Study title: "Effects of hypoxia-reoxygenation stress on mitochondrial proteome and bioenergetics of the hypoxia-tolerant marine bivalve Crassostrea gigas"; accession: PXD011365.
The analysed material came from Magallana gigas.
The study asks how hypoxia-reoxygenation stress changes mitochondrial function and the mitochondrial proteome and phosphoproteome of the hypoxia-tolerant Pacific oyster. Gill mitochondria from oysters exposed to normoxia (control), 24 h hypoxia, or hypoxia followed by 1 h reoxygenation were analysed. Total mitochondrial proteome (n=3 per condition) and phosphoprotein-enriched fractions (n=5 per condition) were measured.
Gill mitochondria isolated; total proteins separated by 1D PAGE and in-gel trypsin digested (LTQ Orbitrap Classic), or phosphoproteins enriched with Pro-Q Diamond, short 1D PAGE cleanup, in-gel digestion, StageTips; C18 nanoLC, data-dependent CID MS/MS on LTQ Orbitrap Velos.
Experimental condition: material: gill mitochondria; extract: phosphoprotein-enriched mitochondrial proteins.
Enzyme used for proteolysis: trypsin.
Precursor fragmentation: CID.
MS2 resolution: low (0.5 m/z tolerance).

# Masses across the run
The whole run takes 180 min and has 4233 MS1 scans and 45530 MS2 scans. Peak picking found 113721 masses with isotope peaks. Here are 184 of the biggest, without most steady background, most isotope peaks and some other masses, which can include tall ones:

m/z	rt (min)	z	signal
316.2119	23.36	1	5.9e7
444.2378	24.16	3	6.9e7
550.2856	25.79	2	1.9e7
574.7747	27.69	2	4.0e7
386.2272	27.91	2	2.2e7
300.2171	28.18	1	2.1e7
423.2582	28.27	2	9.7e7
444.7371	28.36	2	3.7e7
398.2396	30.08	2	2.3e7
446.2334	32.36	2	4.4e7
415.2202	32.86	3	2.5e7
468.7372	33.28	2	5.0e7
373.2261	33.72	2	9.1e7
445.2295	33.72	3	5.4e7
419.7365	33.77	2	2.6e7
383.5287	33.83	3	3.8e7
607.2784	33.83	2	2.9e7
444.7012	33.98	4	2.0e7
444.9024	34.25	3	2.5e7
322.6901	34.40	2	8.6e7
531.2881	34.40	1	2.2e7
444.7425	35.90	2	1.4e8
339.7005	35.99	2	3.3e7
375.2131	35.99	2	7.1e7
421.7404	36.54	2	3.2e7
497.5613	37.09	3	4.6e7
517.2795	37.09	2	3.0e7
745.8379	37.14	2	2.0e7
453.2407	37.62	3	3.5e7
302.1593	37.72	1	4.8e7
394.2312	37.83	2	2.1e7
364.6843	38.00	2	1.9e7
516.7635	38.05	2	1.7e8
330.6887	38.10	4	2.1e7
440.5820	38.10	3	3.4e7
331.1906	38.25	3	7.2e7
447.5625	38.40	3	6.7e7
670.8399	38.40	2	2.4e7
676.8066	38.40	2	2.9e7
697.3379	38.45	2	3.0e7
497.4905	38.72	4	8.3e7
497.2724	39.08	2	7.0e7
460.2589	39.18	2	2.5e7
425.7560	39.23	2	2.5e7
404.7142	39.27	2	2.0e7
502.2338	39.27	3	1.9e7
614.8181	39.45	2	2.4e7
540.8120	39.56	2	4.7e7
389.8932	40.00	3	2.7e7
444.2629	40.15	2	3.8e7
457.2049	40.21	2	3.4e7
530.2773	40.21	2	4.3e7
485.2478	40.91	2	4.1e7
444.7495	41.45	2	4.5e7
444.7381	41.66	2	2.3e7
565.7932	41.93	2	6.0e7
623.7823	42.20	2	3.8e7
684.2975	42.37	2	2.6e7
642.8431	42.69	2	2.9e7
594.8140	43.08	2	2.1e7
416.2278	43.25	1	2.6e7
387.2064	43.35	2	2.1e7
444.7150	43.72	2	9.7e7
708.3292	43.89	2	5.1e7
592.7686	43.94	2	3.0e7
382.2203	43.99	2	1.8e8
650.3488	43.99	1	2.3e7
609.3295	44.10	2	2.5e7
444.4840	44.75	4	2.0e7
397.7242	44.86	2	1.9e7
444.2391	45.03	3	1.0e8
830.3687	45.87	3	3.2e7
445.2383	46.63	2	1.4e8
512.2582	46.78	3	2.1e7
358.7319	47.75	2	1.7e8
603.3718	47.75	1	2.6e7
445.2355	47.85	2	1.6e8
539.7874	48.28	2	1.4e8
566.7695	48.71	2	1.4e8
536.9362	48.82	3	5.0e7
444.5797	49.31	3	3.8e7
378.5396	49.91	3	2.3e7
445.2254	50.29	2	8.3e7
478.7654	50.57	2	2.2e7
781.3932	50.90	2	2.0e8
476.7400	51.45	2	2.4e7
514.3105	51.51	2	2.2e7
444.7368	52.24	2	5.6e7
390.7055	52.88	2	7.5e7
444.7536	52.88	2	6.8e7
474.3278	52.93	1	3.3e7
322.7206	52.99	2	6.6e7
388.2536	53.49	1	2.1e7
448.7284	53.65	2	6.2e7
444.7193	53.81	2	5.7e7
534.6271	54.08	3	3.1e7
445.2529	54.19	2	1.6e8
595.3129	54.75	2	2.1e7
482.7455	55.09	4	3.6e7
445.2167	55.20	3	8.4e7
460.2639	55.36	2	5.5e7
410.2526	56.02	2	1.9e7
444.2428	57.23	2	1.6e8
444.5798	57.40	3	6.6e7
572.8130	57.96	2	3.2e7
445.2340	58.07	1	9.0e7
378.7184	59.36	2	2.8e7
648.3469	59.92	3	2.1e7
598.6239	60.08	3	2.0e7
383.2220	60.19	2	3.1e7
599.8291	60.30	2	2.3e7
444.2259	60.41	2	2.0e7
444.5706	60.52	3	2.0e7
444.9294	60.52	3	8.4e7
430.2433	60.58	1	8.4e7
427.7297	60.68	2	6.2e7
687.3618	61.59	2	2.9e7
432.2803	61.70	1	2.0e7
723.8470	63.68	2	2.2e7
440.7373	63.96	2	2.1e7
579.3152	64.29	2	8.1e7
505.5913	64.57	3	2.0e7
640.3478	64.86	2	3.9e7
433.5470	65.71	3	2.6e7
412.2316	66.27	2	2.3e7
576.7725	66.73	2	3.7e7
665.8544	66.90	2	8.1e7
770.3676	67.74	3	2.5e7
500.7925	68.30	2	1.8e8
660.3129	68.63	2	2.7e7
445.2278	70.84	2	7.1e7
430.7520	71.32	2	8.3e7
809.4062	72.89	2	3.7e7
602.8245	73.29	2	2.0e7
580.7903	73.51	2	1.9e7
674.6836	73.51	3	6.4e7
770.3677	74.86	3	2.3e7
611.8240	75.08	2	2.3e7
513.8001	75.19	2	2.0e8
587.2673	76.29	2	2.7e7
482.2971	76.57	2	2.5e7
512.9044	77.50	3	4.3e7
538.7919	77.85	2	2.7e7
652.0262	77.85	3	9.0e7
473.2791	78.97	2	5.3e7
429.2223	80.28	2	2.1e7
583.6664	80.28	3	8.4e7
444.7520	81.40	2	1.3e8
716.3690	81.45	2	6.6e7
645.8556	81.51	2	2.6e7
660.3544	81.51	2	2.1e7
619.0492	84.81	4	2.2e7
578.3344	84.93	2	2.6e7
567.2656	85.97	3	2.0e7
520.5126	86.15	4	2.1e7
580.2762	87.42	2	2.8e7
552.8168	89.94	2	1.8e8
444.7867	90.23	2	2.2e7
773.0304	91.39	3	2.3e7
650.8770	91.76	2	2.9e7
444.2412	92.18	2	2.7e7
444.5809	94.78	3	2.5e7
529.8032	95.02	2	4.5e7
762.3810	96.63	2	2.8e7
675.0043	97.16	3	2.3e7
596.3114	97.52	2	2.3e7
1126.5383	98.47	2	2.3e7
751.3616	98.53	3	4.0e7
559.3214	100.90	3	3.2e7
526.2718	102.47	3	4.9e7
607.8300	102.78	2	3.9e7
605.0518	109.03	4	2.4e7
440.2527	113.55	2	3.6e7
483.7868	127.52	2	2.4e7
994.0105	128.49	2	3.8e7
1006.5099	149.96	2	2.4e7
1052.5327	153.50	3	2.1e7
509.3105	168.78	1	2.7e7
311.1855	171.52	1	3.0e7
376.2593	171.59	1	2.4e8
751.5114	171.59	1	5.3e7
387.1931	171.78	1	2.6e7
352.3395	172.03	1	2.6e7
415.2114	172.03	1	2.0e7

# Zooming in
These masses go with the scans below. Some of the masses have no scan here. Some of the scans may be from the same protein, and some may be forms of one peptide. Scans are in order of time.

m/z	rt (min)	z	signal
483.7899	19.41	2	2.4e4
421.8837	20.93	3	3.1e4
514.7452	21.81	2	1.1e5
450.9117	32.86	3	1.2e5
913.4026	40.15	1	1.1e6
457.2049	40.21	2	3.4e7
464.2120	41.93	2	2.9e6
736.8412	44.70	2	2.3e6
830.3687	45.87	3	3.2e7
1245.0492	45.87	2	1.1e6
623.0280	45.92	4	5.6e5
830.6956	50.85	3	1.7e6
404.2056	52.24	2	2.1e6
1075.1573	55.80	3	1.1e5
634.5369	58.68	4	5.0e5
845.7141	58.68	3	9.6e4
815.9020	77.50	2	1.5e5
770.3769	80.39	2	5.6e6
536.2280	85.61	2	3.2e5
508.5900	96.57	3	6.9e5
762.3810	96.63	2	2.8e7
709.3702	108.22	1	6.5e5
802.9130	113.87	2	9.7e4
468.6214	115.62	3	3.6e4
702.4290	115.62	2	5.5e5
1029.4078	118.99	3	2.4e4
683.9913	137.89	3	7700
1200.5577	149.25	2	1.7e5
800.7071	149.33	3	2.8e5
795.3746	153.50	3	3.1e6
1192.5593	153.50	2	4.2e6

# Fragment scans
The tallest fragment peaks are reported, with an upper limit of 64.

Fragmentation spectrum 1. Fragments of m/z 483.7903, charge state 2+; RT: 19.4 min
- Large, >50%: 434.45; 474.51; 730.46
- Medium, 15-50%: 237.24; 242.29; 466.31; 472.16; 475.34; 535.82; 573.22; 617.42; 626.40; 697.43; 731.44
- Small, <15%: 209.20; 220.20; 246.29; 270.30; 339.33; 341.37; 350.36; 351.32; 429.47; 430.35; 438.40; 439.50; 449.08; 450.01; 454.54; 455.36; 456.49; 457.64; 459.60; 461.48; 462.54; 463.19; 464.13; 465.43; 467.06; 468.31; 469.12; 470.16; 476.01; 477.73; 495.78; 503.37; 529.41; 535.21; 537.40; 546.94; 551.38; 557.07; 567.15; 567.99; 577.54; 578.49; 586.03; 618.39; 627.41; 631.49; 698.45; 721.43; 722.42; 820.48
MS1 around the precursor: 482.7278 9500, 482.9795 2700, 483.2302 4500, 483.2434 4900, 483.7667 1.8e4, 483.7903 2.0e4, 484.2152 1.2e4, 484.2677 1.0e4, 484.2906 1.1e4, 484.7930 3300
Putative peptide: VHLNSAVVK
Certainty: 99%
Source protein: Amine oxidase (A0A8W8I352, Magallana gigas)
Identified fragments:
| m/z | ion |
|---|---|
| 209.20 | a2 |
| 237.24 | b2 |
| 246.29 | y2 |
| 350.36 | b3 |
| 351.32 | b3 isotope |
| 434.45 | y8++ |
| 464.13 | b4 |
| 474.51 | precursor-H2O++ |
| 503.37 | y5 |
| 551.38 | b5 |
| 617.42 | y6 |
| 618.39 | y6 isotope |
| 721.43 | b7 |
| 722.42 | b7 isotope |
| 730.46 | y7 |
| 731.44 | y7 isotope |
| 820.48 | b8 |

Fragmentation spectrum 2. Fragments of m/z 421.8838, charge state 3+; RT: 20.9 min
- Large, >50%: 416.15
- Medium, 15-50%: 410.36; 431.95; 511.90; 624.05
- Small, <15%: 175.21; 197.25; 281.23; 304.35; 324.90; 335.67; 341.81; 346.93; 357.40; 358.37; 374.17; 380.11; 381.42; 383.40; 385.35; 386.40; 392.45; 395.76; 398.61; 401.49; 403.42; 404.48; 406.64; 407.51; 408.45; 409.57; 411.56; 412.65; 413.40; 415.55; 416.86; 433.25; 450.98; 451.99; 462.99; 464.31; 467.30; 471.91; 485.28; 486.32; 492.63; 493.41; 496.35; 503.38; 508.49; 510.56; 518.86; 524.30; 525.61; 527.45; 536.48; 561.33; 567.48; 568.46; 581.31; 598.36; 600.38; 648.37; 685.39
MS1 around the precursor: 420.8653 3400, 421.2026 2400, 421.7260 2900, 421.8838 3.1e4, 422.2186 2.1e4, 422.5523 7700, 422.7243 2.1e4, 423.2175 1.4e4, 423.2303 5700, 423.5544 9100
Putative peptide: QLC[Carbamidomethyl]TLSKEER
Certainty: 99%
Source protein: Amine oxidase (A0A8W8I352, Magallana gigas)
Identified fragments:
| m/z | ion |
|---|---|
| 324.90 | y5++ |
| 381.42 | y6++ |
| 431.95 | y7++ |
| 433.25 | y3 |
| 485.28 | b4-H2O |
| 511.90 | y8++ |
| 568.46 | y9++ |
| 648.37 | y5 |

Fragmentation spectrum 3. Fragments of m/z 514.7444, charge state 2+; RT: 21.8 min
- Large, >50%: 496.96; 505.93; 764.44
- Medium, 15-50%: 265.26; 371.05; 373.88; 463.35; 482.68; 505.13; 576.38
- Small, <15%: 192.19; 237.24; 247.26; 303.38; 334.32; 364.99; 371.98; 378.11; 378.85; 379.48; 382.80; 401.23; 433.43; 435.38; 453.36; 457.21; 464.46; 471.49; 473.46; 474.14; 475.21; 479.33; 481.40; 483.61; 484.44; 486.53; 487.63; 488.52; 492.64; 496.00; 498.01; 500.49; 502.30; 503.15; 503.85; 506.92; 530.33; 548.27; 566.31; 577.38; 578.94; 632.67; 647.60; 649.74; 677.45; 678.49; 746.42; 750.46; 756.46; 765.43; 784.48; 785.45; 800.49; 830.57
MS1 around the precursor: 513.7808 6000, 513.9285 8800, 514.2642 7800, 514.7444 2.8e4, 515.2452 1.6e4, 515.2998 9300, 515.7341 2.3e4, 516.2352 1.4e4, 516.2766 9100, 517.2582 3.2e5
Putative peptide: YTSTIC[Carbamidomethyl]QR
Certainty: 99%
Source protein: a variant or close relative of Apextrin C-terminal domain-containing protein (A0A8W8LM76, Magallana gigas)
Identified fragments:
| m/z | ion |
|---|---|
| 237.24 | a2 |
| 247.26 | b2-H2O |
| 265.26 | b2 |
| 303.38 | y2 |
| 334.32 | b3-H2O |
| 373.88 | y6-H2O++ |
| 453.36 | b4 |
| 463.35 | y3 |
| 464.46 | y3 isotope |
| 505.93 | precursor-H2O++ |
| 548.27 | b5-H2O |
| 566.31 | b5 |
| 576.38 | y4 |
| 577.38 | y4 isotope |
| 677.45 | y5 |
| 678.49 | y5 isotope |
| 746.42 | y6-H2O |
| 764.44 | y6 |
| 765.43 | y6 isotope |

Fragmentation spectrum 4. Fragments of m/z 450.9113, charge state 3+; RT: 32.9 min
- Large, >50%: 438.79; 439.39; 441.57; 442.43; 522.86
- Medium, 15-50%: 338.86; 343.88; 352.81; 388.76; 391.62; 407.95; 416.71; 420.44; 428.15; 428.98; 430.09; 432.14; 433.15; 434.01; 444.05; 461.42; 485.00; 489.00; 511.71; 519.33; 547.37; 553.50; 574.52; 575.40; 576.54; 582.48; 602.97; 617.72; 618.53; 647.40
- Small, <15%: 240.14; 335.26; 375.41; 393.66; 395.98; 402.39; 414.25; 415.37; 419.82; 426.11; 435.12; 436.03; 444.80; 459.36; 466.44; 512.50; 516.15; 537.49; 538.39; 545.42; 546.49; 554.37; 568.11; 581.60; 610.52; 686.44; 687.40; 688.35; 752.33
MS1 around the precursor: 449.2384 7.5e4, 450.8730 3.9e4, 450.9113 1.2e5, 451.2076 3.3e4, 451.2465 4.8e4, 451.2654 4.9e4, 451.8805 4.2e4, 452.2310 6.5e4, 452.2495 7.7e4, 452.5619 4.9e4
Putative peptide: KFVGGSQQVC[Carbamidomethyl]LK
Certainty: 98%
Source protein: Amine oxidase (A0A8W8I352, Magallana gigas)
Identified fragments:
| m/z | ion |
|---|---|
| 352.81 | b7++ |
| 375.41 | b3 |
| 414.25 | b4-H2O |
| 416.71 | b8++ |
| 420.44 | y3 |
| 432.14 | y7++ or b4 |
| 466.44 | b9++ |
| 489.00 | y9++ |
| 519.33 | y4 |
| 538.39 | y10++ |
| 546.49 | b10++ |
| 602.97 | b11++ or y11-H2O++ |
| 647.40 | y5 |

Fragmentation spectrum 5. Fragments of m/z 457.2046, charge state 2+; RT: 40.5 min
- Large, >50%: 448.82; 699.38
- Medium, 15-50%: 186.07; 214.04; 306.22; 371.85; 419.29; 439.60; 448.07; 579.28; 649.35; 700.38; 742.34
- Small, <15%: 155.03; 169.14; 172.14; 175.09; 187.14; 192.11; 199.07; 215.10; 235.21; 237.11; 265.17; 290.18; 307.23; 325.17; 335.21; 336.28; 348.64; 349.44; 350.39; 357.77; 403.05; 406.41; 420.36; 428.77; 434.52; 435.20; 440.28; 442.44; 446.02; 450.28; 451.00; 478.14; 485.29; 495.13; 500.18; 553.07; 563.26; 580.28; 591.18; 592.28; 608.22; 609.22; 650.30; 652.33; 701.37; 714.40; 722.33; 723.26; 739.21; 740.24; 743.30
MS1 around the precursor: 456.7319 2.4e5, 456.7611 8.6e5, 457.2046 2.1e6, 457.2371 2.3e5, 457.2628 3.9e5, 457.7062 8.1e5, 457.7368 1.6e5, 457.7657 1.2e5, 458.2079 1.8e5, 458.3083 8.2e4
Putative peptide: GNYC[Carbamidomethyl]IMR
Certainty: 99%
Source protein: Apextrin C-terminal domain-containing protein (A0A8W8LM76, Magallana gigas)
Identified fragments:
| m/z | ion |
|---|---|
| 155.03 | b2-NH3 |
| 172.14 | b2 |
| 175.09 | y1 |
| 306.22 | y2 |
| 335.21 | b3 |
| 371.85 | y5++ |
| 419.29 | y3 |
| 420.36 | y3 isotope |
| 448.07 | precursor-H2O++ |
| 478.14 | b4-NH3 |
| 495.13 | b4 |
| 579.28 | y4 |
| 580.28 | y4 isotope |
| 591.18 | b5-NH3 |
| 592.28 | b5-NH3 isotope |
| 608.22 | b5 |
| 609.22 | b5 isotope |
| 722.33 | b6-NH3 |
| 723.26 | b6-NH3 isotope |
| 739.21 | b6 |
| 740.24 | b6 isotope |
| 742.34 | y5 |
| 743.30 | y5 isotope |

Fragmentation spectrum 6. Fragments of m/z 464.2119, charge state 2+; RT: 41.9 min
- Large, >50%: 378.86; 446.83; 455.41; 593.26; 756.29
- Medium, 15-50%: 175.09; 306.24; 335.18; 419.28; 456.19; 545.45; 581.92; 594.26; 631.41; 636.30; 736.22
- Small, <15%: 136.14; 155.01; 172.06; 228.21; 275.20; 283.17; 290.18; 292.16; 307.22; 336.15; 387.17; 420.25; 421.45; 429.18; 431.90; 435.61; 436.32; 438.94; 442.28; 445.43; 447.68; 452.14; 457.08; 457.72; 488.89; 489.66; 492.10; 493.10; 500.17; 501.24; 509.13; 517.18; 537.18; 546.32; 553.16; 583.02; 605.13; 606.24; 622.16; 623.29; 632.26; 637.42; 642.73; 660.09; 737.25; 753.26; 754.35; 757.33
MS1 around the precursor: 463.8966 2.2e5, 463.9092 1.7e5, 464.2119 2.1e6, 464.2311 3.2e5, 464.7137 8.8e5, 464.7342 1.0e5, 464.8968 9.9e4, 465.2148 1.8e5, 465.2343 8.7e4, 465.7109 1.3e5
Against scan 5, the neutral mass is about 14.01 Da heavier. The peaks in common include that scan's b2, b3, y1, y2 and y3. Moved by the same mass: that scan's b4 to 509.13, b5 to 622.16, b6 to 753.26, y4 to 593.26, y5 to 756.29.
Putative peptide: GNYC[Propionamide]IMR
Certainty: 90%
Source protein: Apextrin C-terminal domain-containing protein (A0A8W8LM76, Magallana gigas)
Identified fragments:
| m/z | ion |
|---|---|
| 136.14 | immonium Y |
| 155.01 | b2-NH3 |
| 172.06 | b2 |
| 175.09 | y1 |
| 306.24 | y2 |
| 335.18 | b3 |
| 378.86 | y5++ |
| 419.28 | y3 |
| 420.25 | y3 isotope |
| 455.41 | precursor-H2O++ |
| 492.10 | b4-NH3 |
| 493.10 | b4-NH3 isotope |
| 509.13 | b4 |
| 593.26 | y4 |
| 594.26 | y4 isotope |
| 605.13 | b5-NH3 |
| 606.24 | b5-NH3 isotope |
| 622.16 | b5 |
| 623.29 | b5 isotope |
| 736.22 | b6-NH3 |
| 737.25 | b6-NH3 isotope |
| 753.26 | b6 |
| 754.35 | b6 isotope |
| 756.29 | y5 |
| 757.33 | y5 isotope |

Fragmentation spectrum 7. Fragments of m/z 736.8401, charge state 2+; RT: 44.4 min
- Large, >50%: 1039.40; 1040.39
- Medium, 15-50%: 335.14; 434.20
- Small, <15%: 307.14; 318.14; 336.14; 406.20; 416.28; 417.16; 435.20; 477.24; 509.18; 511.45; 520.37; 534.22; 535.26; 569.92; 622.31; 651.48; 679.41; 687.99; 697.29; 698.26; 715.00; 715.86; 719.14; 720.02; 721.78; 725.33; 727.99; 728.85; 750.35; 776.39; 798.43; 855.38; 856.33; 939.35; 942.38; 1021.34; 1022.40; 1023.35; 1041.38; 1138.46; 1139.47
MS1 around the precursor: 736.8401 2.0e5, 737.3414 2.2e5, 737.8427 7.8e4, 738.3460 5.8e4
Putative peptide: [Carbamidomethyl]-GGYVPSGTYGSNTR
Certainty: 60%
Source protein: Apextrin C-terminal domain-containing protein (A0A8W8LM76, Magallana gigas), if the peptide is right
Identified fragments:
| m/z | ion |
|---|---|
| 307.14 | a3 |
| 335.14 | b3 |
| 406.20 | a4 |
| 434.20 | b4 |
| 435.20 | b4 isotope |
| 477.24 | y4 |
| 520.37 | y10++ |
| 534.22 | y5 |
| 535.26 | y5 isotope |
| 569.92 | y11++ |
| 651.48 | y12++ |
| 697.29 | y6 |
| 698.26 | y6 isotope |
| 727.99 | precursor-H2O++ |
| 855.38 | y8 |
| 856.33 | y8 isotope |
| 939.35 | b9 |
| 1021.34 | y10-H2O |
| 1039.40 | y10 |
| 1040.39 | y10 isotope |
| 1138.46 | y11 |
| 1139.47 | y11 isotope |

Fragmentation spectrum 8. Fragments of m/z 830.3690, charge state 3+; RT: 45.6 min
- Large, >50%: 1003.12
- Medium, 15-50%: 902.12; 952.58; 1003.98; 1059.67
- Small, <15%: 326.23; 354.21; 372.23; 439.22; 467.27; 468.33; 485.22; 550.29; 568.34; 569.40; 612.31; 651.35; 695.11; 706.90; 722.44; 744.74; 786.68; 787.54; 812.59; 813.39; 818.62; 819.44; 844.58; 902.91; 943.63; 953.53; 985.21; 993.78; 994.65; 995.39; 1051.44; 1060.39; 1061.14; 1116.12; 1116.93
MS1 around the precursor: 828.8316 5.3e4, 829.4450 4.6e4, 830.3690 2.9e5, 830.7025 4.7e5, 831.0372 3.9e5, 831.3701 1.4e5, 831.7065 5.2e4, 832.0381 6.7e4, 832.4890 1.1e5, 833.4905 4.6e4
Putative peptide: EEIITTDDEDTSNNNSVSGSHPK
Certainty: 90%
Source protein: Apextrin C-terminal domain-containing protein (A0A8W8LM76, Magallana gigas)
Identified fragments:
| m/z | ion |
|---|---|
| 354.21 | b3-H2O |
| 467.27 | b4-H2O |
| 568.34 | b5-H2O |
| 706.90 | y20+++ |
| 844.58 | y16++ |
| 902.12 | y17++ |
| 952.58 | y18++ |
| 1003.12 | y19++ |
| 1059.67 | y20++ |
| 1116.12 | y21++ |

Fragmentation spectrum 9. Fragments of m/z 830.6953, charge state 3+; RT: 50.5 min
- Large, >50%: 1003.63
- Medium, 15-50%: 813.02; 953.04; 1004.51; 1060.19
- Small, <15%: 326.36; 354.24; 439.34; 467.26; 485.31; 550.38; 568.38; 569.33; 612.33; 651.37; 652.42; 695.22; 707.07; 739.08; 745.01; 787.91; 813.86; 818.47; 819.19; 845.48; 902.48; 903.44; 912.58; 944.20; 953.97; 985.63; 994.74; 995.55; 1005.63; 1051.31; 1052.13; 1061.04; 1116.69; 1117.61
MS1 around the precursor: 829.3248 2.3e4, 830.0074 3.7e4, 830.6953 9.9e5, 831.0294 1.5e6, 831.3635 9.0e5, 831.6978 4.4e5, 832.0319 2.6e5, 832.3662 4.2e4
Putative peptide: EEIITTDDEDTSNN[Deamidated]NSVSGSHPK
Certainty: 40%
Other contenders: EEIITTDDEDTSN[Deamidated]NNSVSGSHPK, probability 35%; EEIITTDDEDTSNNN[Deamidated]SVSGSHPK, probability 10%
Localization is not certain.
Source protein: Apextrin C-terminal domain-containing protein (A0A8W8LM76, Magallana gigas)
Identified fragments, taking the likeliest candidate:
| m/z | ion |
|---|---|
| 354.24 | b3-H2O |
| 467.26 | b4-H2O |
| 568.38 | b5-H2O |
| 569.33 | b5-H2O isotope |
| 707.07 | y20+++ |
| 745.01 | y21+++ |
| 902.48 | y17++ |
| 912.58 | y9 |
| 953.04 | y18++ |
| 1003.63 | y19++ |
| 1060.19 | y20++ |
| 1116.69 | y21++ |

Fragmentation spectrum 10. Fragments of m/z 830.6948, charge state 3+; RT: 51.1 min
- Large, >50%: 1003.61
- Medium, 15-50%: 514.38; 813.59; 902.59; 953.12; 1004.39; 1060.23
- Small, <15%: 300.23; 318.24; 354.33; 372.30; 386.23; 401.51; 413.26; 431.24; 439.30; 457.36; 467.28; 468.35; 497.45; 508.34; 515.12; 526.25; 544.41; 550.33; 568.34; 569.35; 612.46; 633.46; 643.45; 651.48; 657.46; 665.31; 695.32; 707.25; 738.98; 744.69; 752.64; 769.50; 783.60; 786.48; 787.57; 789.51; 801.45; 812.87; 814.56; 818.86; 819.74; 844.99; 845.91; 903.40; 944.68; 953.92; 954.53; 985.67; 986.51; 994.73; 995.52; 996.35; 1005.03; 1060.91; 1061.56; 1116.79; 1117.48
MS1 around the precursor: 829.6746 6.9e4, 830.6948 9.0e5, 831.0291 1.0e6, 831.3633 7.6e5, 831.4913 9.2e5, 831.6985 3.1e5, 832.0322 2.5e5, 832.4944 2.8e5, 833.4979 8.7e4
Putative peptide: EEIITTDDEDTSNNN[Deamidated]SVSGSHPK
Certainty: 55%
Other contenders: EEIITTDDEDTSNN[Deamidated]NSVSGSHPK, probability 20%; EEIITTDDEDTSN[Deamidated]NNSVSGSHPK, probability 10%
Localization is not certain.
Source protein: Apextrin C-terminal domain-containing protein (A0A8W8LM76, Magallana gigas)
Identified fragments, taking the likeliest candidate:
| m/z | ion |
|---|---|
| 467.28 | b4-H2O |
| 508.34 | y5-NH3 |
| 514.38 | y10++ |
| 568.34 | b5-H2O |
| 569.35 | b5-H2O isotope |
| 787.57 | y15++ |
| 789.51 | b14++ |
| 902.59 | y17++ |
| 953.12 | y18++ |
| 1003.61 | y19++ |
| 1060.23 | y20++ |
| 1116.79 | y21++ |

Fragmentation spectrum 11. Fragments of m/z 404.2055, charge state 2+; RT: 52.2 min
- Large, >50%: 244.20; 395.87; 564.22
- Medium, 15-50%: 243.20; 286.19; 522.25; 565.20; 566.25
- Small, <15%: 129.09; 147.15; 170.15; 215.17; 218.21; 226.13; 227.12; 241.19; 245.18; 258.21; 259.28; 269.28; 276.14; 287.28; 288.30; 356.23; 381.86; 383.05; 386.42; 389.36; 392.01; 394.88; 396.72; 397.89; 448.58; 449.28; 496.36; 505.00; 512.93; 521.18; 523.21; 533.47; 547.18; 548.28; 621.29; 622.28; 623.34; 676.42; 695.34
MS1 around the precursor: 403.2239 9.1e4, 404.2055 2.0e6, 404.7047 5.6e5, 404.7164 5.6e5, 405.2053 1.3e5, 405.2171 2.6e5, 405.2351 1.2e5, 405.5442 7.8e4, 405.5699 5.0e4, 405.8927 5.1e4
Putative peptide: MYTPAPK
Certainty: 45%
Source protein: Dynactin subunit 1 (CGI_10015532, K1RBG2, Magallana gigas), if the peptide is right
Identified fragments:
| m/z | ion |
|---|---|
| 129.09 | y1-H2O |
| 226.13 | y2-H2O |
| 244.20 | y2 |
| 394.88 | precursor-H2O++ |
| 564.22 | b5 |
| 565.20 | b5 isotope |

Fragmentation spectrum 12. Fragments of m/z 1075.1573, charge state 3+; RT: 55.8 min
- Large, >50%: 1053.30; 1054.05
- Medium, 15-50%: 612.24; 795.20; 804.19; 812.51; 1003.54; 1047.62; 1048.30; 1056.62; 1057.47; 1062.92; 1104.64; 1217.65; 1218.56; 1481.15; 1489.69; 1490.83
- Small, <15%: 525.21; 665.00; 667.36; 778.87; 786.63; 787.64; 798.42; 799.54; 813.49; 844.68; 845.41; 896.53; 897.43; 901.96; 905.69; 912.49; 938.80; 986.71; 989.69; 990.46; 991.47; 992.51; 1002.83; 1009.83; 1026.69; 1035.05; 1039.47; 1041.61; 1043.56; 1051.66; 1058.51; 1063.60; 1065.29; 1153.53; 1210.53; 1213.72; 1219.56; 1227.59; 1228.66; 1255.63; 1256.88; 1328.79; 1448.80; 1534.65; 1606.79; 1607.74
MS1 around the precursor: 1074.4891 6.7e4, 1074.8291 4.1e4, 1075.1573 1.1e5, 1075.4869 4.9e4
Putative peptide: VSGM[Oxidation]SVREEIITTDDEDTSNNNSVSGSHPK with an M+2 precursor
Certainty: 99%
Source protein: Apextrin C-terminal domain-containing protein (A0A8W8LM76, Magallana gigas)
Identified fragments:
| m/z | ion |
|---|---|
| 525.21 | y5 |
| 612.24 | y6 |
| 665.00 | y13++ |
| 798.42 | y8 |
| 844.68 | y16++ |
| 845.41 | b8-NH3 |
| 901.96 | y17++ |
| 912.49 | y9 |
| 991.47 | b9 |
| 992.51 | b9 isotope |
| 1002.83 | y19++ |
| 1041.61 | b19++ or y29+++ |
| 1104.64 | b10 |
| 1210.53 | y12-NH3 |
| 1217.65 | b11 |
| 1218.56 | b11 isotope |
| 1227.59 | y12 |
| 1228.66 | y12 isotope |
| 1489.69 | y27++ or b28++ |
| 1534.65 | b14 |

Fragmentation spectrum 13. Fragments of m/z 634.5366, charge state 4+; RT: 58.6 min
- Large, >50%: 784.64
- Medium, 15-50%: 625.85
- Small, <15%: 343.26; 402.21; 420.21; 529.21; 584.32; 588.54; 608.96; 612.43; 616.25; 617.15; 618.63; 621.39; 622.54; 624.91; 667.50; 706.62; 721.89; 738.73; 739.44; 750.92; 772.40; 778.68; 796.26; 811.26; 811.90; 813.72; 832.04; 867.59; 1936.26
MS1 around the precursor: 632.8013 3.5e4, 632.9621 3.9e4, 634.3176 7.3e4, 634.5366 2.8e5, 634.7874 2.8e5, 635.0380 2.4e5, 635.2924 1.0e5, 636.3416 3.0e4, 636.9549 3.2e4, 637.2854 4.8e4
Putative peptide: AITSYEHAADYYKGEESNSSANK
Certainty: 90%
Source protein: Alpha-soluble NSF attachment protein (CGI_10011129, K1P541, Magallana gigas)
Identified fragments:
| m/z | ion |
|---|---|
| 721.89 | y19+++ |
| 750.92 | y20+++ |
| 784.64 | y21+++ |

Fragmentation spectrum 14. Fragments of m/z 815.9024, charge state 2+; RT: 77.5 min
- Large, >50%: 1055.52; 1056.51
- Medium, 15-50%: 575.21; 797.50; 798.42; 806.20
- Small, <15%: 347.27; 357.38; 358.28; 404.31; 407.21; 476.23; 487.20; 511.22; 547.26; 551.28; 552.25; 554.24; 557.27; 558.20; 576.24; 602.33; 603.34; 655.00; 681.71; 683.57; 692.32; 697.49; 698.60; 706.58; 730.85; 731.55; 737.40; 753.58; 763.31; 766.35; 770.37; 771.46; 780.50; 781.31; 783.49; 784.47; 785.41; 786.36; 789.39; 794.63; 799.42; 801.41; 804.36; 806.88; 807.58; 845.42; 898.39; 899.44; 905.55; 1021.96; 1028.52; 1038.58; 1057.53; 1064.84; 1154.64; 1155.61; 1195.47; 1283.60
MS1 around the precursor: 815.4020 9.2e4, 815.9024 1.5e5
Putative peptide: M[Oxidation]AQEVPINEPWTAK with an M+1 precursor
Certainty: 99%
Source protein: Amine oxidase (A0A8W8I352, Magallana gigas)
Identified fragments:
| m/z | ion |
|---|---|
| 347.27 | b3 |
| 476.23 | b4 |
| 487.20 | y4-H2O |
| 547.26 | a5 |
| 557.27 | b5-H2O |
| 575.21 | b5 |
| 576.24 | b5 isotope |
| 602.33 | y5 |
| 603.34 | y5 isotope |
| 785.41 | b7 |
| 786.36 | b7 isotope |
| 806.20 | precursor-H2O++ |
| 845.42 | y7 |
| 899.44 | b8 |
| 1028.52 | b9 |
| 1038.58 | y9-NH3 |
| 1055.52 | y9 |
| 1056.51 | y9 isotope |
| 1154.64 | y10 |
| 1155.61 | y10 isotope |

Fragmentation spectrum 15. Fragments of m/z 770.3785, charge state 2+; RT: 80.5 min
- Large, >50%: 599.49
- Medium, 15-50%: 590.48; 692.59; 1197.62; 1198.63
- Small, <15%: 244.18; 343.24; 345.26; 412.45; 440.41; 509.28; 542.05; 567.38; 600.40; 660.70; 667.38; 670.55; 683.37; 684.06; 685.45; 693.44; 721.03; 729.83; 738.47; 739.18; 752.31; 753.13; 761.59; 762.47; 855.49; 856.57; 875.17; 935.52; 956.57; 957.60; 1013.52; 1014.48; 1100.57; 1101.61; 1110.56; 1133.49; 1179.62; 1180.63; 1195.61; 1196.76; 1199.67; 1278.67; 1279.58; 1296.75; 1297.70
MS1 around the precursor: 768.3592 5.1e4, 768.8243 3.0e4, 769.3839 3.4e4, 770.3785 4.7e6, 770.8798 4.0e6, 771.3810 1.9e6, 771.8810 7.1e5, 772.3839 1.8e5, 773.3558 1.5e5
Putative peptide: VGWPSGTYSM[Oxidation]ITPK
Certainty: 99%
Source protein: Apextrin C-terminal domain-containing protein (A0A8W8LM76, Magallana gigas)
Identified fragments:
| m/z | ion |
|---|---|
| 244.18 | y2 |
| 343.24 | b3 |
| 345.26 | y3 |
| 509.28 | b5-H2O |
| 590.48 | y11-H2O++ |
| 599.49 | y11++ |
| 667.38 | b7-H2O |
| 683.37 | y12-H2O++ |
| 692.59 | y12++ or y6 |
| 721.03 | y13++ |
| 761.59 | precursor-H2O++ |
| 855.49 | y7 |
| 856.57 | y7 isotope |
| 935.52 | b9 |
| 956.57 | y8 |
| 1013.52 | y9 |
| 1014.48 | y9 isotope |
| 1100.57 | y10 |
| 1101.61 | y10 isotope |
| 1179.62 | y11-H2O |
| 1195.61 | b11 |
| 1196.76 | b11 isotope |
| 1197.62 | y11 |
| 1198.63 | y11 isotope |
| 1278.67 | b12-H2O |
| 1279.58 | b12-H2O isotope |
| 1296.75 | b12 |
| 1297.70 | b12 isotope |

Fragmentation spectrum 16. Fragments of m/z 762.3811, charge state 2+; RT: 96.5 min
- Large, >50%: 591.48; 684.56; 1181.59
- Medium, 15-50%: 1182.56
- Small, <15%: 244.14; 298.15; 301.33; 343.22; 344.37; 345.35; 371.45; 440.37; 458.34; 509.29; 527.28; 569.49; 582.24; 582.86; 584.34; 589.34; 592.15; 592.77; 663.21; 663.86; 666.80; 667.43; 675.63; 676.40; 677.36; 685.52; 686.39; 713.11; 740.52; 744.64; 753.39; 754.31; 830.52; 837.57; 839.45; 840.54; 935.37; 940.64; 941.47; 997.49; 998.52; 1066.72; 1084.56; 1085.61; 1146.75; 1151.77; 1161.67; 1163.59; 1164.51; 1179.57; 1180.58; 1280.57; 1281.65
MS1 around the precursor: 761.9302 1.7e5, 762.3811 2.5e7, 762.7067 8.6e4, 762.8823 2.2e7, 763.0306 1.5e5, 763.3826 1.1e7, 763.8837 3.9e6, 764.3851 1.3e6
Compared with scan 15, this peptide measures about 15.99 Da lighter. The peaks in common include scan 15's b3, y2 and y3. Shifted by that mass: scan 15's b11 to 1179.57, b12 to 1280.57, y7 to 839.45, y8 to 940.64, y9 to 997.49.
Putative peptide: VGWPSGTYSMITPK
Certainty: 99%
Source protein: Apextrin C-terminal domain-containing protein (A0A8W8LM76, Magallana gigas)
Identified fragments:
| m/z | ion |
|---|---|
| 244.14 | y2 |
| 343.22 | b3 |
| 345.35 | y3 |
| 458.34 | y4 |
| 509.29 | b5-H2O |
| 527.28 | b5 |
| 584.34 | b6 |
| 589.34 | y5 |
| 591.48 | y11++ |
| 667.43 | b7-H2O |
| 676.40 | y6 |
| 677.36 | y6 isotope |
| 684.56 | y12++ |
| 713.11 | y13++ |
| 753.39 | precursor-H2O++ |
| 839.45 | y7 |
| 840.54 | y7 isotope |
| 940.64 | y8 |
| 941.47 | y8 isotope |
| 997.49 | y9 |
| 998.52 | y9 isotope |
| 1084.56 | y10 |
| 1085.61 | y10 isotope |
| 1161.67 | b11-H2O |
| 1163.59 | y11-H2O |
| 1179.57 | b11 |
| 1180.58 | b11 isotope |
| 1181.59 | y11 |
| 1182.56 | y11 isotope |
| 1280.57 | b12 |
| 1281.65 | b12 isotope |

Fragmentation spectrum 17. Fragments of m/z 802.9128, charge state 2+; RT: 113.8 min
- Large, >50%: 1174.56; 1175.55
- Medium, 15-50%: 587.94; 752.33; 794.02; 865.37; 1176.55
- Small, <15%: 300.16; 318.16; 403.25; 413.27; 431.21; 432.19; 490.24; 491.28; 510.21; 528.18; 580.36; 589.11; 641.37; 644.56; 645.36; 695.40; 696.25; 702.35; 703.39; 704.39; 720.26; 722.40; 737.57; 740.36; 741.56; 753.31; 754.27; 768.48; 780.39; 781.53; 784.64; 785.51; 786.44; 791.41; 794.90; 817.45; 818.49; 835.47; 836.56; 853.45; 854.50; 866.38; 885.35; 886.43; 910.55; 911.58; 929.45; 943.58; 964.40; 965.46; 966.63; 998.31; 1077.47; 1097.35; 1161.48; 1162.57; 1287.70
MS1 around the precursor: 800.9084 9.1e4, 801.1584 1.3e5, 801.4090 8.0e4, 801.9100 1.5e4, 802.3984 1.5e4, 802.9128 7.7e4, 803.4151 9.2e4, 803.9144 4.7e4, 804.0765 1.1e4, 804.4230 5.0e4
Putative peptide: TTDIPIVIGDEEFR
Certainty: 99%
Source protein: Multifunctional fusion protein (CGI_10003285, K1RGD1, Magallana gigas)
Identified fragments:
| m/z | ion |
|---|---|
| 300.16 | b3-H2O |
| 318.16 | b3 |
| 403.25 | a4 |
| 413.27 | b4-H2O |
| 431.21 | b4 |
| 432.19 | b4 isotope |
| 510.21 | b5-H2O |
| 528.18 | b5 |
| 580.36 | y4 |
| 587.94 | y10++ |
| 641.37 | b6 |
| 695.40 | y5 |
| 702.35 | y12++ |
| 722.40 | b7-H2O |
| 740.36 | b7 |
| 741.56 | b7 isotope |
| 752.33 | y6 |
| 753.31 | y6 isotope |
| 794.02 | precursor-H2O++ |
| 835.47 | b8-H2O |
| 836.56 | b8-H2O isotope |
| 853.45 | b8 |
| 854.50 | b8 isotope |
| 865.37 | y7 |
| 866.38 | y7 isotope |
| 910.55 | b9 |
| 964.40 | y8 |
| 965.46 | y8 isotope |
| 1077.47 | y9 |
| 1174.56 | y10 |
| 1175.55 | y10 isotope |
| 1287.70 | y11 |

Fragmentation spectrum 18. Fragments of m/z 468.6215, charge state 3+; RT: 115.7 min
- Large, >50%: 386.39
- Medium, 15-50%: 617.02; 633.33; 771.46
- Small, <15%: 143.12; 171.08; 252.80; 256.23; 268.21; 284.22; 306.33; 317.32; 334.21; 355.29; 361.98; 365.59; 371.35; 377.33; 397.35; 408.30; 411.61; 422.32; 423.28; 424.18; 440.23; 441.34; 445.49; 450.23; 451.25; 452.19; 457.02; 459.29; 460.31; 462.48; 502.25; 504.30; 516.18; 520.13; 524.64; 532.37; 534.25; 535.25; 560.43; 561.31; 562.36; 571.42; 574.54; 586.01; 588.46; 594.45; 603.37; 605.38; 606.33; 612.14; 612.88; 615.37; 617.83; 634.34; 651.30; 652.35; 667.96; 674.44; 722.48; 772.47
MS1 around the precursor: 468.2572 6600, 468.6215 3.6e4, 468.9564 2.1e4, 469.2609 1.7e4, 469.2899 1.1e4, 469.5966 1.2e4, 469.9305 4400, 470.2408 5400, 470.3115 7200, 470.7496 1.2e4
Putative peptide: YVISAVPITILSK
Certainty: 99%
Source protein: Amine oxidase (A0A8W8I352, Magallana gigas)
Identified fragments:
| m/z | ion |
|---|---|
| 386.39 | y7++ |
| 534.25 | b5 |
| 535.25 | b5 isotope |
| 561.31 | y5 |
| 562.36 | y5 isotope |
| 571.42 | y11++ |
| 633.33 | b6 |
| 634.34 | b6 isotope |
| 674.44 | y6 |
| 771.46 | y7 |
| 772.47 | y7 isotope |

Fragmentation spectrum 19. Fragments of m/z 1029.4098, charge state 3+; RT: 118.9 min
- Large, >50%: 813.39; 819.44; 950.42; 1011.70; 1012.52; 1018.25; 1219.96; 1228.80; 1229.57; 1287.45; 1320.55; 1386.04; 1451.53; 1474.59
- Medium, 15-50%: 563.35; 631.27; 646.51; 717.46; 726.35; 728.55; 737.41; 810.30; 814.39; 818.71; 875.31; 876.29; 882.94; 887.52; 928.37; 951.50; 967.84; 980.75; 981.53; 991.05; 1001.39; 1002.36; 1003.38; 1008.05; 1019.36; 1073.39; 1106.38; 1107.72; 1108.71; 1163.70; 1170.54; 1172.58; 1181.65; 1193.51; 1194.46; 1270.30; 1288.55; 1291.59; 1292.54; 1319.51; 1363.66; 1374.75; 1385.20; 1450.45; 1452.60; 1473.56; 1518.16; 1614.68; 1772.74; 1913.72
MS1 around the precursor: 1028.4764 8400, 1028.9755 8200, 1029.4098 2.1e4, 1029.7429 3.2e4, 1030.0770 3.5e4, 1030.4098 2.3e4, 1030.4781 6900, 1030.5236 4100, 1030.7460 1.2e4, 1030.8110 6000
Putative peptide: YGSYC[Carbamidomethyl]PSGFSSGSIYWDDEDSYNMNGK
Certainty: 99%
Source protein: Apextrin C-terminal domain-containing protein (A0A8W8LM76, Magallana gigas)
Identified fragments:
| m/z | ion |
|---|---|
| 563.35 | y5 |
| 631.27 | b5 |
| 726.35 | y6 |
| 810.30 | y13-NH3++ or y13-H2O++ |
| 813.39 | y7 |
| 814.39 | y7 isotope |
| 818.71 | y13++ |
| 875.31 | y14++ |
| 928.37 | y8 |
| 991.05 | y17++ |
| 1106.38 | b10 |
| 1107.72 | y19++ |
| 1172.58 | y10 |
| 1193.51 | b11 |
| 1194.46 | b11 isotope |
| 1228.80 | y22++ |
| 1287.45 | y11 |
| 1288.55 | y11 isotope |
| 1319.51 | b23++ |
| 1385.20 | b24++ |
| 1450.45 | b14 |
| 1473.56 | y12 |

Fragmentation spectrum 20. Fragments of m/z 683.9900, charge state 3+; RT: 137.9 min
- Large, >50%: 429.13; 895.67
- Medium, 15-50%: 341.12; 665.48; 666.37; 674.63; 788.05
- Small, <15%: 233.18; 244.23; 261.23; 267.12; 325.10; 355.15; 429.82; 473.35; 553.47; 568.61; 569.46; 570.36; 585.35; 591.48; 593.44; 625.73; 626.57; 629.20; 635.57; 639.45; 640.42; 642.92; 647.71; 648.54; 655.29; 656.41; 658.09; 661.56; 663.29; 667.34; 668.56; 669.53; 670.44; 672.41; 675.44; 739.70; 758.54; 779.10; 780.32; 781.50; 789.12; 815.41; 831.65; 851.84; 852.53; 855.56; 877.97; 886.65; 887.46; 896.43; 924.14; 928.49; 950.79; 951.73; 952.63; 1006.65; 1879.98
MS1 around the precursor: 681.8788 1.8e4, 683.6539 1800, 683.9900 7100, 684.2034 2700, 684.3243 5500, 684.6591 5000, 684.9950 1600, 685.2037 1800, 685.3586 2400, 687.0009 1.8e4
Putative peptide: not identified

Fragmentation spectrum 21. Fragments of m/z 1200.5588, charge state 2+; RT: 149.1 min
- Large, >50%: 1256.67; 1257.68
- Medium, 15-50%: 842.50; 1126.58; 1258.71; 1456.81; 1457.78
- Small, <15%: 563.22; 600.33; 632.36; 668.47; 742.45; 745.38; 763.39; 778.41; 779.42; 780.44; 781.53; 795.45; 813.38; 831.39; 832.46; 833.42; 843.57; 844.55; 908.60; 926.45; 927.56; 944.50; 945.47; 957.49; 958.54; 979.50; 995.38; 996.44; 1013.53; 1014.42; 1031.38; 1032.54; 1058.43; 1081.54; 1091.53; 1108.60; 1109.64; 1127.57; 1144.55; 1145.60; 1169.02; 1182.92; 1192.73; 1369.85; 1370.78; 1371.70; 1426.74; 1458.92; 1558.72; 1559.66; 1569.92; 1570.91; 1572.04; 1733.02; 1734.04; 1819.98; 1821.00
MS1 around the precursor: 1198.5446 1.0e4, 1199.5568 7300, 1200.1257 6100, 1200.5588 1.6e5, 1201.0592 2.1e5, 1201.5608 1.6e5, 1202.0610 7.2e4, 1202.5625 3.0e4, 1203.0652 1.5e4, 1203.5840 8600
Putative peptide: SDGSAYSYISLPTTDPFYLM[Oxidation]R
Certainty: 99%
Source protein: Apextrin C-terminal domain-containing protein (A0A8W8LM76, Magallana gigas)
Identified fragments:
| m/z | ion |
|---|---|
| 668.47 | b7 |
| 745.38 | y5 |
| 813.38 | b8-H2O |
| 831.39 | b8 |
| 842.50 | y6 |
| 843.57 | y6 isotope |
| 926.45 | b9-H2O |
| 927.56 | b9-H2O isotope |
| 944.50 | b9 |
| 945.47 | b9 isotope |
| 957.49 | y7 |
| 958.54 | y7 isotope |
| 1013.53 | b10-H2O |
| 1014.42 | b10-H2O isotope |
| 1031.38 | b10 |
| 1032.54 | b10 isotope |
| 1126.58 | b11-H2O |
| 1127.57 | b11-H2O isotope |
| 1144.55 | b11 |
| 1145.60 | b11 isotope |
| 1256.67 | y10 |
| 1257.68 | y10 isotope |
| 1369.85 | y11 |
| 1370.78 | y11 isotope |
| 1426.74 | b14-NH3 |
| 1456.81 | y12 |
| 1457.78 | y12 isotope |
| 1558.72 | b15 |
| 1559.66 | b15 isotope |
| 1569.92 | y13 |
| 1570.91 | y13 isotope |
| 1819.98 | y15 |
| 1821.00 | y15 isotope |

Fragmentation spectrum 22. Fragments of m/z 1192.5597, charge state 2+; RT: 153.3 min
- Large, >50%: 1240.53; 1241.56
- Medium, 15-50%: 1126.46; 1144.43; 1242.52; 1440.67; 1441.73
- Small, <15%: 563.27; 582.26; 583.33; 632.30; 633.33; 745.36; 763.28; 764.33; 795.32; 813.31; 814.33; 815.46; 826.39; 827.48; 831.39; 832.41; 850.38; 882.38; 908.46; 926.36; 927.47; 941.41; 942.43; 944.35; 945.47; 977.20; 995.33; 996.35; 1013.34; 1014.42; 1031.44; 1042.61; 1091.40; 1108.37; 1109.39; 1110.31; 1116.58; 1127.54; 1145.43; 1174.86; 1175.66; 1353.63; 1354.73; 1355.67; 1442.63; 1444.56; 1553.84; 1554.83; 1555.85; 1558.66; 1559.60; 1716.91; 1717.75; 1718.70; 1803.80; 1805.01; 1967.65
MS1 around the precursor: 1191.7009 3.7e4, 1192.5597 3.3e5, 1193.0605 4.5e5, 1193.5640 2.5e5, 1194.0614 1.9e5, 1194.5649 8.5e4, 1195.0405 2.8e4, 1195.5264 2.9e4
Against scan 21, this peptide measures about 16.00 Da lighter. The peaks in common include scan 21's b8, b9, b10, b11 and b15. Moved by the same mass: that scan's y6 to 826.39, y7 to 941.41, y10 to 1240.53, y11 to 1353.63, y12 to 1440.67.
Putative peptide: SDGSAYSYISLPTTDPFYLMR
Certainty: 99%
Source protein: Apextrin C-terminal domain-containing protein (A0A8W8LM76, Magallana gigas)
Identified fragments:
| m/z | ion |
|---|---|
| 582.26 | y4 |
| 583.33 | y4 isotope |
| 813.31 | b8-H2O |
| 826.39 | y6 |
| 827.48 | y6 isotope |
| 831.39 | b8 |
| 926.36 | b9-H2O |
| 927.47 | b9-H2O isotope |
| 941.41 | y7 |
| 944.35 | b9 |
| 945.47 | b9 isotope |
| 1013.34 | b10-H2O |
| 1014.42 | b10-H2O isotope |
| 1031.44 | b10 |
| 1126.46 | b11-H2O or y9-NH3 |
| 1144.43 | b11 |
| 1145.43 | b11 isotope |
| 1240.53 | y10 |
| 1353.63 | y11 |
| 1354.73 | y11 isotope |
| 1440.67 | y12 |
| 1441.73 | y12 isotope |
| 1553.84 | y13 |
| 1558.66 | b15 |
| 1559.60 | b15 isotope |
| 1803.80 | y15 |

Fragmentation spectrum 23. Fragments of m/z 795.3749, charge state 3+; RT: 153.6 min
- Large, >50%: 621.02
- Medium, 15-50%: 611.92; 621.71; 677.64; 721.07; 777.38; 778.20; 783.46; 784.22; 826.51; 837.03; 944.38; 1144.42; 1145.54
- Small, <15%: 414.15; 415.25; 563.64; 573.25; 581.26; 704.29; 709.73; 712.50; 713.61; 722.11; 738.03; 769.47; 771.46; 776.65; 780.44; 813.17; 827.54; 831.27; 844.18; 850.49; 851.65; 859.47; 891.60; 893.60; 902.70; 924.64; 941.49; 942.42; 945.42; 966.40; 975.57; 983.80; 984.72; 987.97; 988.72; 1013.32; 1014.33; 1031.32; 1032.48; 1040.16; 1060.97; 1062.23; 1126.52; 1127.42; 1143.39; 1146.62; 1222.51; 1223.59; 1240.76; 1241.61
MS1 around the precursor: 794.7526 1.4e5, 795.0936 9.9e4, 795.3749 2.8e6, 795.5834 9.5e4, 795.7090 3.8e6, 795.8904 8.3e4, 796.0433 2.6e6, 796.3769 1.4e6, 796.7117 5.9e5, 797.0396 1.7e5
The same neutral mass as scan 22, in a different charge state and at about the same time. The peaks in common include scan 22's b8, b9, b11, y6, y7 and y10.
Putative peptide: SDGSAYSYISLPTTDPFYLMR
Certainty: 90%
Source protein: Apextrin C-terminal domain-containing protein (A0A8W8LM76, Magallana gigas)
Identified fragments:
| m/z | ion |
|---|---|
| 581.26 | b6 |
| 621.02 | y10++ |
| 621.71 | b12++ |
| 677.64 | y11++ |
| 713.61 | b14-H2O++ |
| 721.07 | y12++ |
| 777.38 | y13++ |
| 826.51 | y6 |
| 827.54 | y6 isotope |
| 831.27 | b8 |
| 902.70 | y15++ |
| 941.49 | y7 |
| 944.38 | b9 |
| 945.42 | b9 isotope |
| 983.80 | b18++ or y16++ |
| 1031.32 | b10 or b19-H2O++ |
| 1040.16 | b19++ |
| 1126.52 | y9-NH3 or b11-H2O |
| 1143.39 | y9 |
| 1144.42 | b11 |
| 1145.54 | b11 isotope |
| 1240.76 | y10 |

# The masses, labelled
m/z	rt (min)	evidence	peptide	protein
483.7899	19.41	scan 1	VHLNSAVVK	Amine oxidase (A0A8W8I352)
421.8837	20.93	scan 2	QLC[Carbamidomethyl]TLSKEER	Amine oxidase (A0A8W8I352)
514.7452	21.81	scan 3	YTSTIC[Carbamidomethyl]QR	a variant or close relative of Apextrin C-terminal domain-containing protein (A0A8W8LM76)
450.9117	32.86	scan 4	KFVGGSQQVC[Carbamidomethyl]LK	Amine oxidase (A0A8W8I352)
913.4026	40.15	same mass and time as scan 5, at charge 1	GNYC[Carbamidomethyl]IMR	Apextrin C-terminal domain-containing protein (A0A8W8LM76)
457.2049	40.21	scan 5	GNYC[Carbamidomethyl]IMR	Apextrin C-terminal domain-containing protein (A0A8W8LM76)
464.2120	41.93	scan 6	GNYC[Propionamide]IMR	Apextrin C-terminal domain-containing protein (A0A8W8LM76)
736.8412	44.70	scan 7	[Carbamidomethyl]-GGYVPSGTYGSNTR (uncertain)	Apextrin C-terminal domain-containing protein (A0A8W8LM76), if the peptide is right
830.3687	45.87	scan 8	EEIITTDDEDTSNNNSVSGSHPK	Apextrin C-terminal domain-containing protein (A0A8W8LM76)
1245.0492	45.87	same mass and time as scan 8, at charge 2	EEIITTDDEDTSNNNSVSGSHPK	Apextrin C-terminal domain-containing protein (A0A8W8LM76)
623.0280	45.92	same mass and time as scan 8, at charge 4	EEIITTDDEDTSNNNSVSGSHPK	Apextrin C-terminal domain-containing protein (A0A8W8LM76)
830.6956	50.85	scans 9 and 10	EEIITTDDEDTSNNN[Deamidated]SVSGSHPK (site uncertain)	Apextrin C-terminal domain-containing protein (A0A8W8LM76)
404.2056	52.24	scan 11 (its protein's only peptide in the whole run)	MYTPAPK (only a guess)	Dynactin subunit 1 (K1RBG2), if the peptide is right (rests on one peptide)
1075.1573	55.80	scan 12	VSGM[Oxidation]SVREEIITTDDEDTSNNNSVSGSHPK with an M+2 precursor	Apextrin C-terminal domain-containing protein (A0A8W8LM76)
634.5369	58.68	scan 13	AITSYEHAADYYKGEESNSSANK	Alpha-soluble NSF attachment protein (K1P541)
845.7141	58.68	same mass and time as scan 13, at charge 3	AITSYEHAADYYKGEESNSSANK	Alpha-soluble NSF attachment protein (K1P541)
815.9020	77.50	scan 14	M[Oxidation]AQEVPINEPWTAK with an M+1 precursor	Amine oxidase (A0A8W8I352)
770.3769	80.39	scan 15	VGWPSGTYSM[Oxidation]ITPK	Apextrin C-terminal domain-containing protein (A0A8W8LM76)
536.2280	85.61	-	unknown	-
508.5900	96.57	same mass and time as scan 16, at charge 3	VGWPSGTYSMITPK	Apextrin C-terminal domain-containing protein (A0A8W8LM76)
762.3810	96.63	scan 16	VGWPSGTYSMITPK	Apextrin C-terminal domain-containing protein (A0A8W8LM76)
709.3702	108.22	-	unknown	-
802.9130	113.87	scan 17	TTDIPIVIGDEEFR	Multifunctional fusion protein (K1RGD1)
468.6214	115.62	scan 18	YVISAVPITILSK	Amine oxidase (A0A8W8I352)
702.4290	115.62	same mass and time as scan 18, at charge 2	YVISAVPITILSK	Amine oxidase (A0A8W8I352)
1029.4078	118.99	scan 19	YGSYC[Carbamidomethyl]PSGFSSGSIYWDDEDSYNMNGK	Apextrin C-terminal domain-containing protein (A0A8W8LM76)
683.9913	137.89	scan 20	unknown	-
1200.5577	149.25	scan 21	SDGSAYSYISLPTTDPFYLM[Oxidation]R	Apextrin C-terminal domain-containing protein (A0A8W8LM76)
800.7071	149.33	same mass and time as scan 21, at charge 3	SDGSAYSYISLPTTDPFYLM[Oxidation]R	Apextrin C-terminal domain-containing protein (A0A8W8LM76)
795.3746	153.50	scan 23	SDGSAYSYISLPTTDPFYLMR	Apextrin C-terminal domain-containing protein (A0A8W8LM76)
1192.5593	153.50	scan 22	SDGSAYSYISLPTTDPFYLMR	Apextrin C-terminal domain-containing protein (A0A8W8LM76)

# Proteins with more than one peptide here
- Scans 1, 2, 4, 14 and 18: 5 peptides of Amine oxidase (A0A8W8I352, Magallana gigas). These scans cover residues 128-141, 212-223, 232-240, 263-275 and 353-362 of its 524 residues.
- Scans 3, 5, 6, 8, 9, 10, 12, 15, 16, 19, 21, 22 and 23: 7 peptides of Apextrin C-terminal domain-containing protein (A0A8W8LM76, Magallana gigas) or of its close relatives. Scan 7 may belong here too.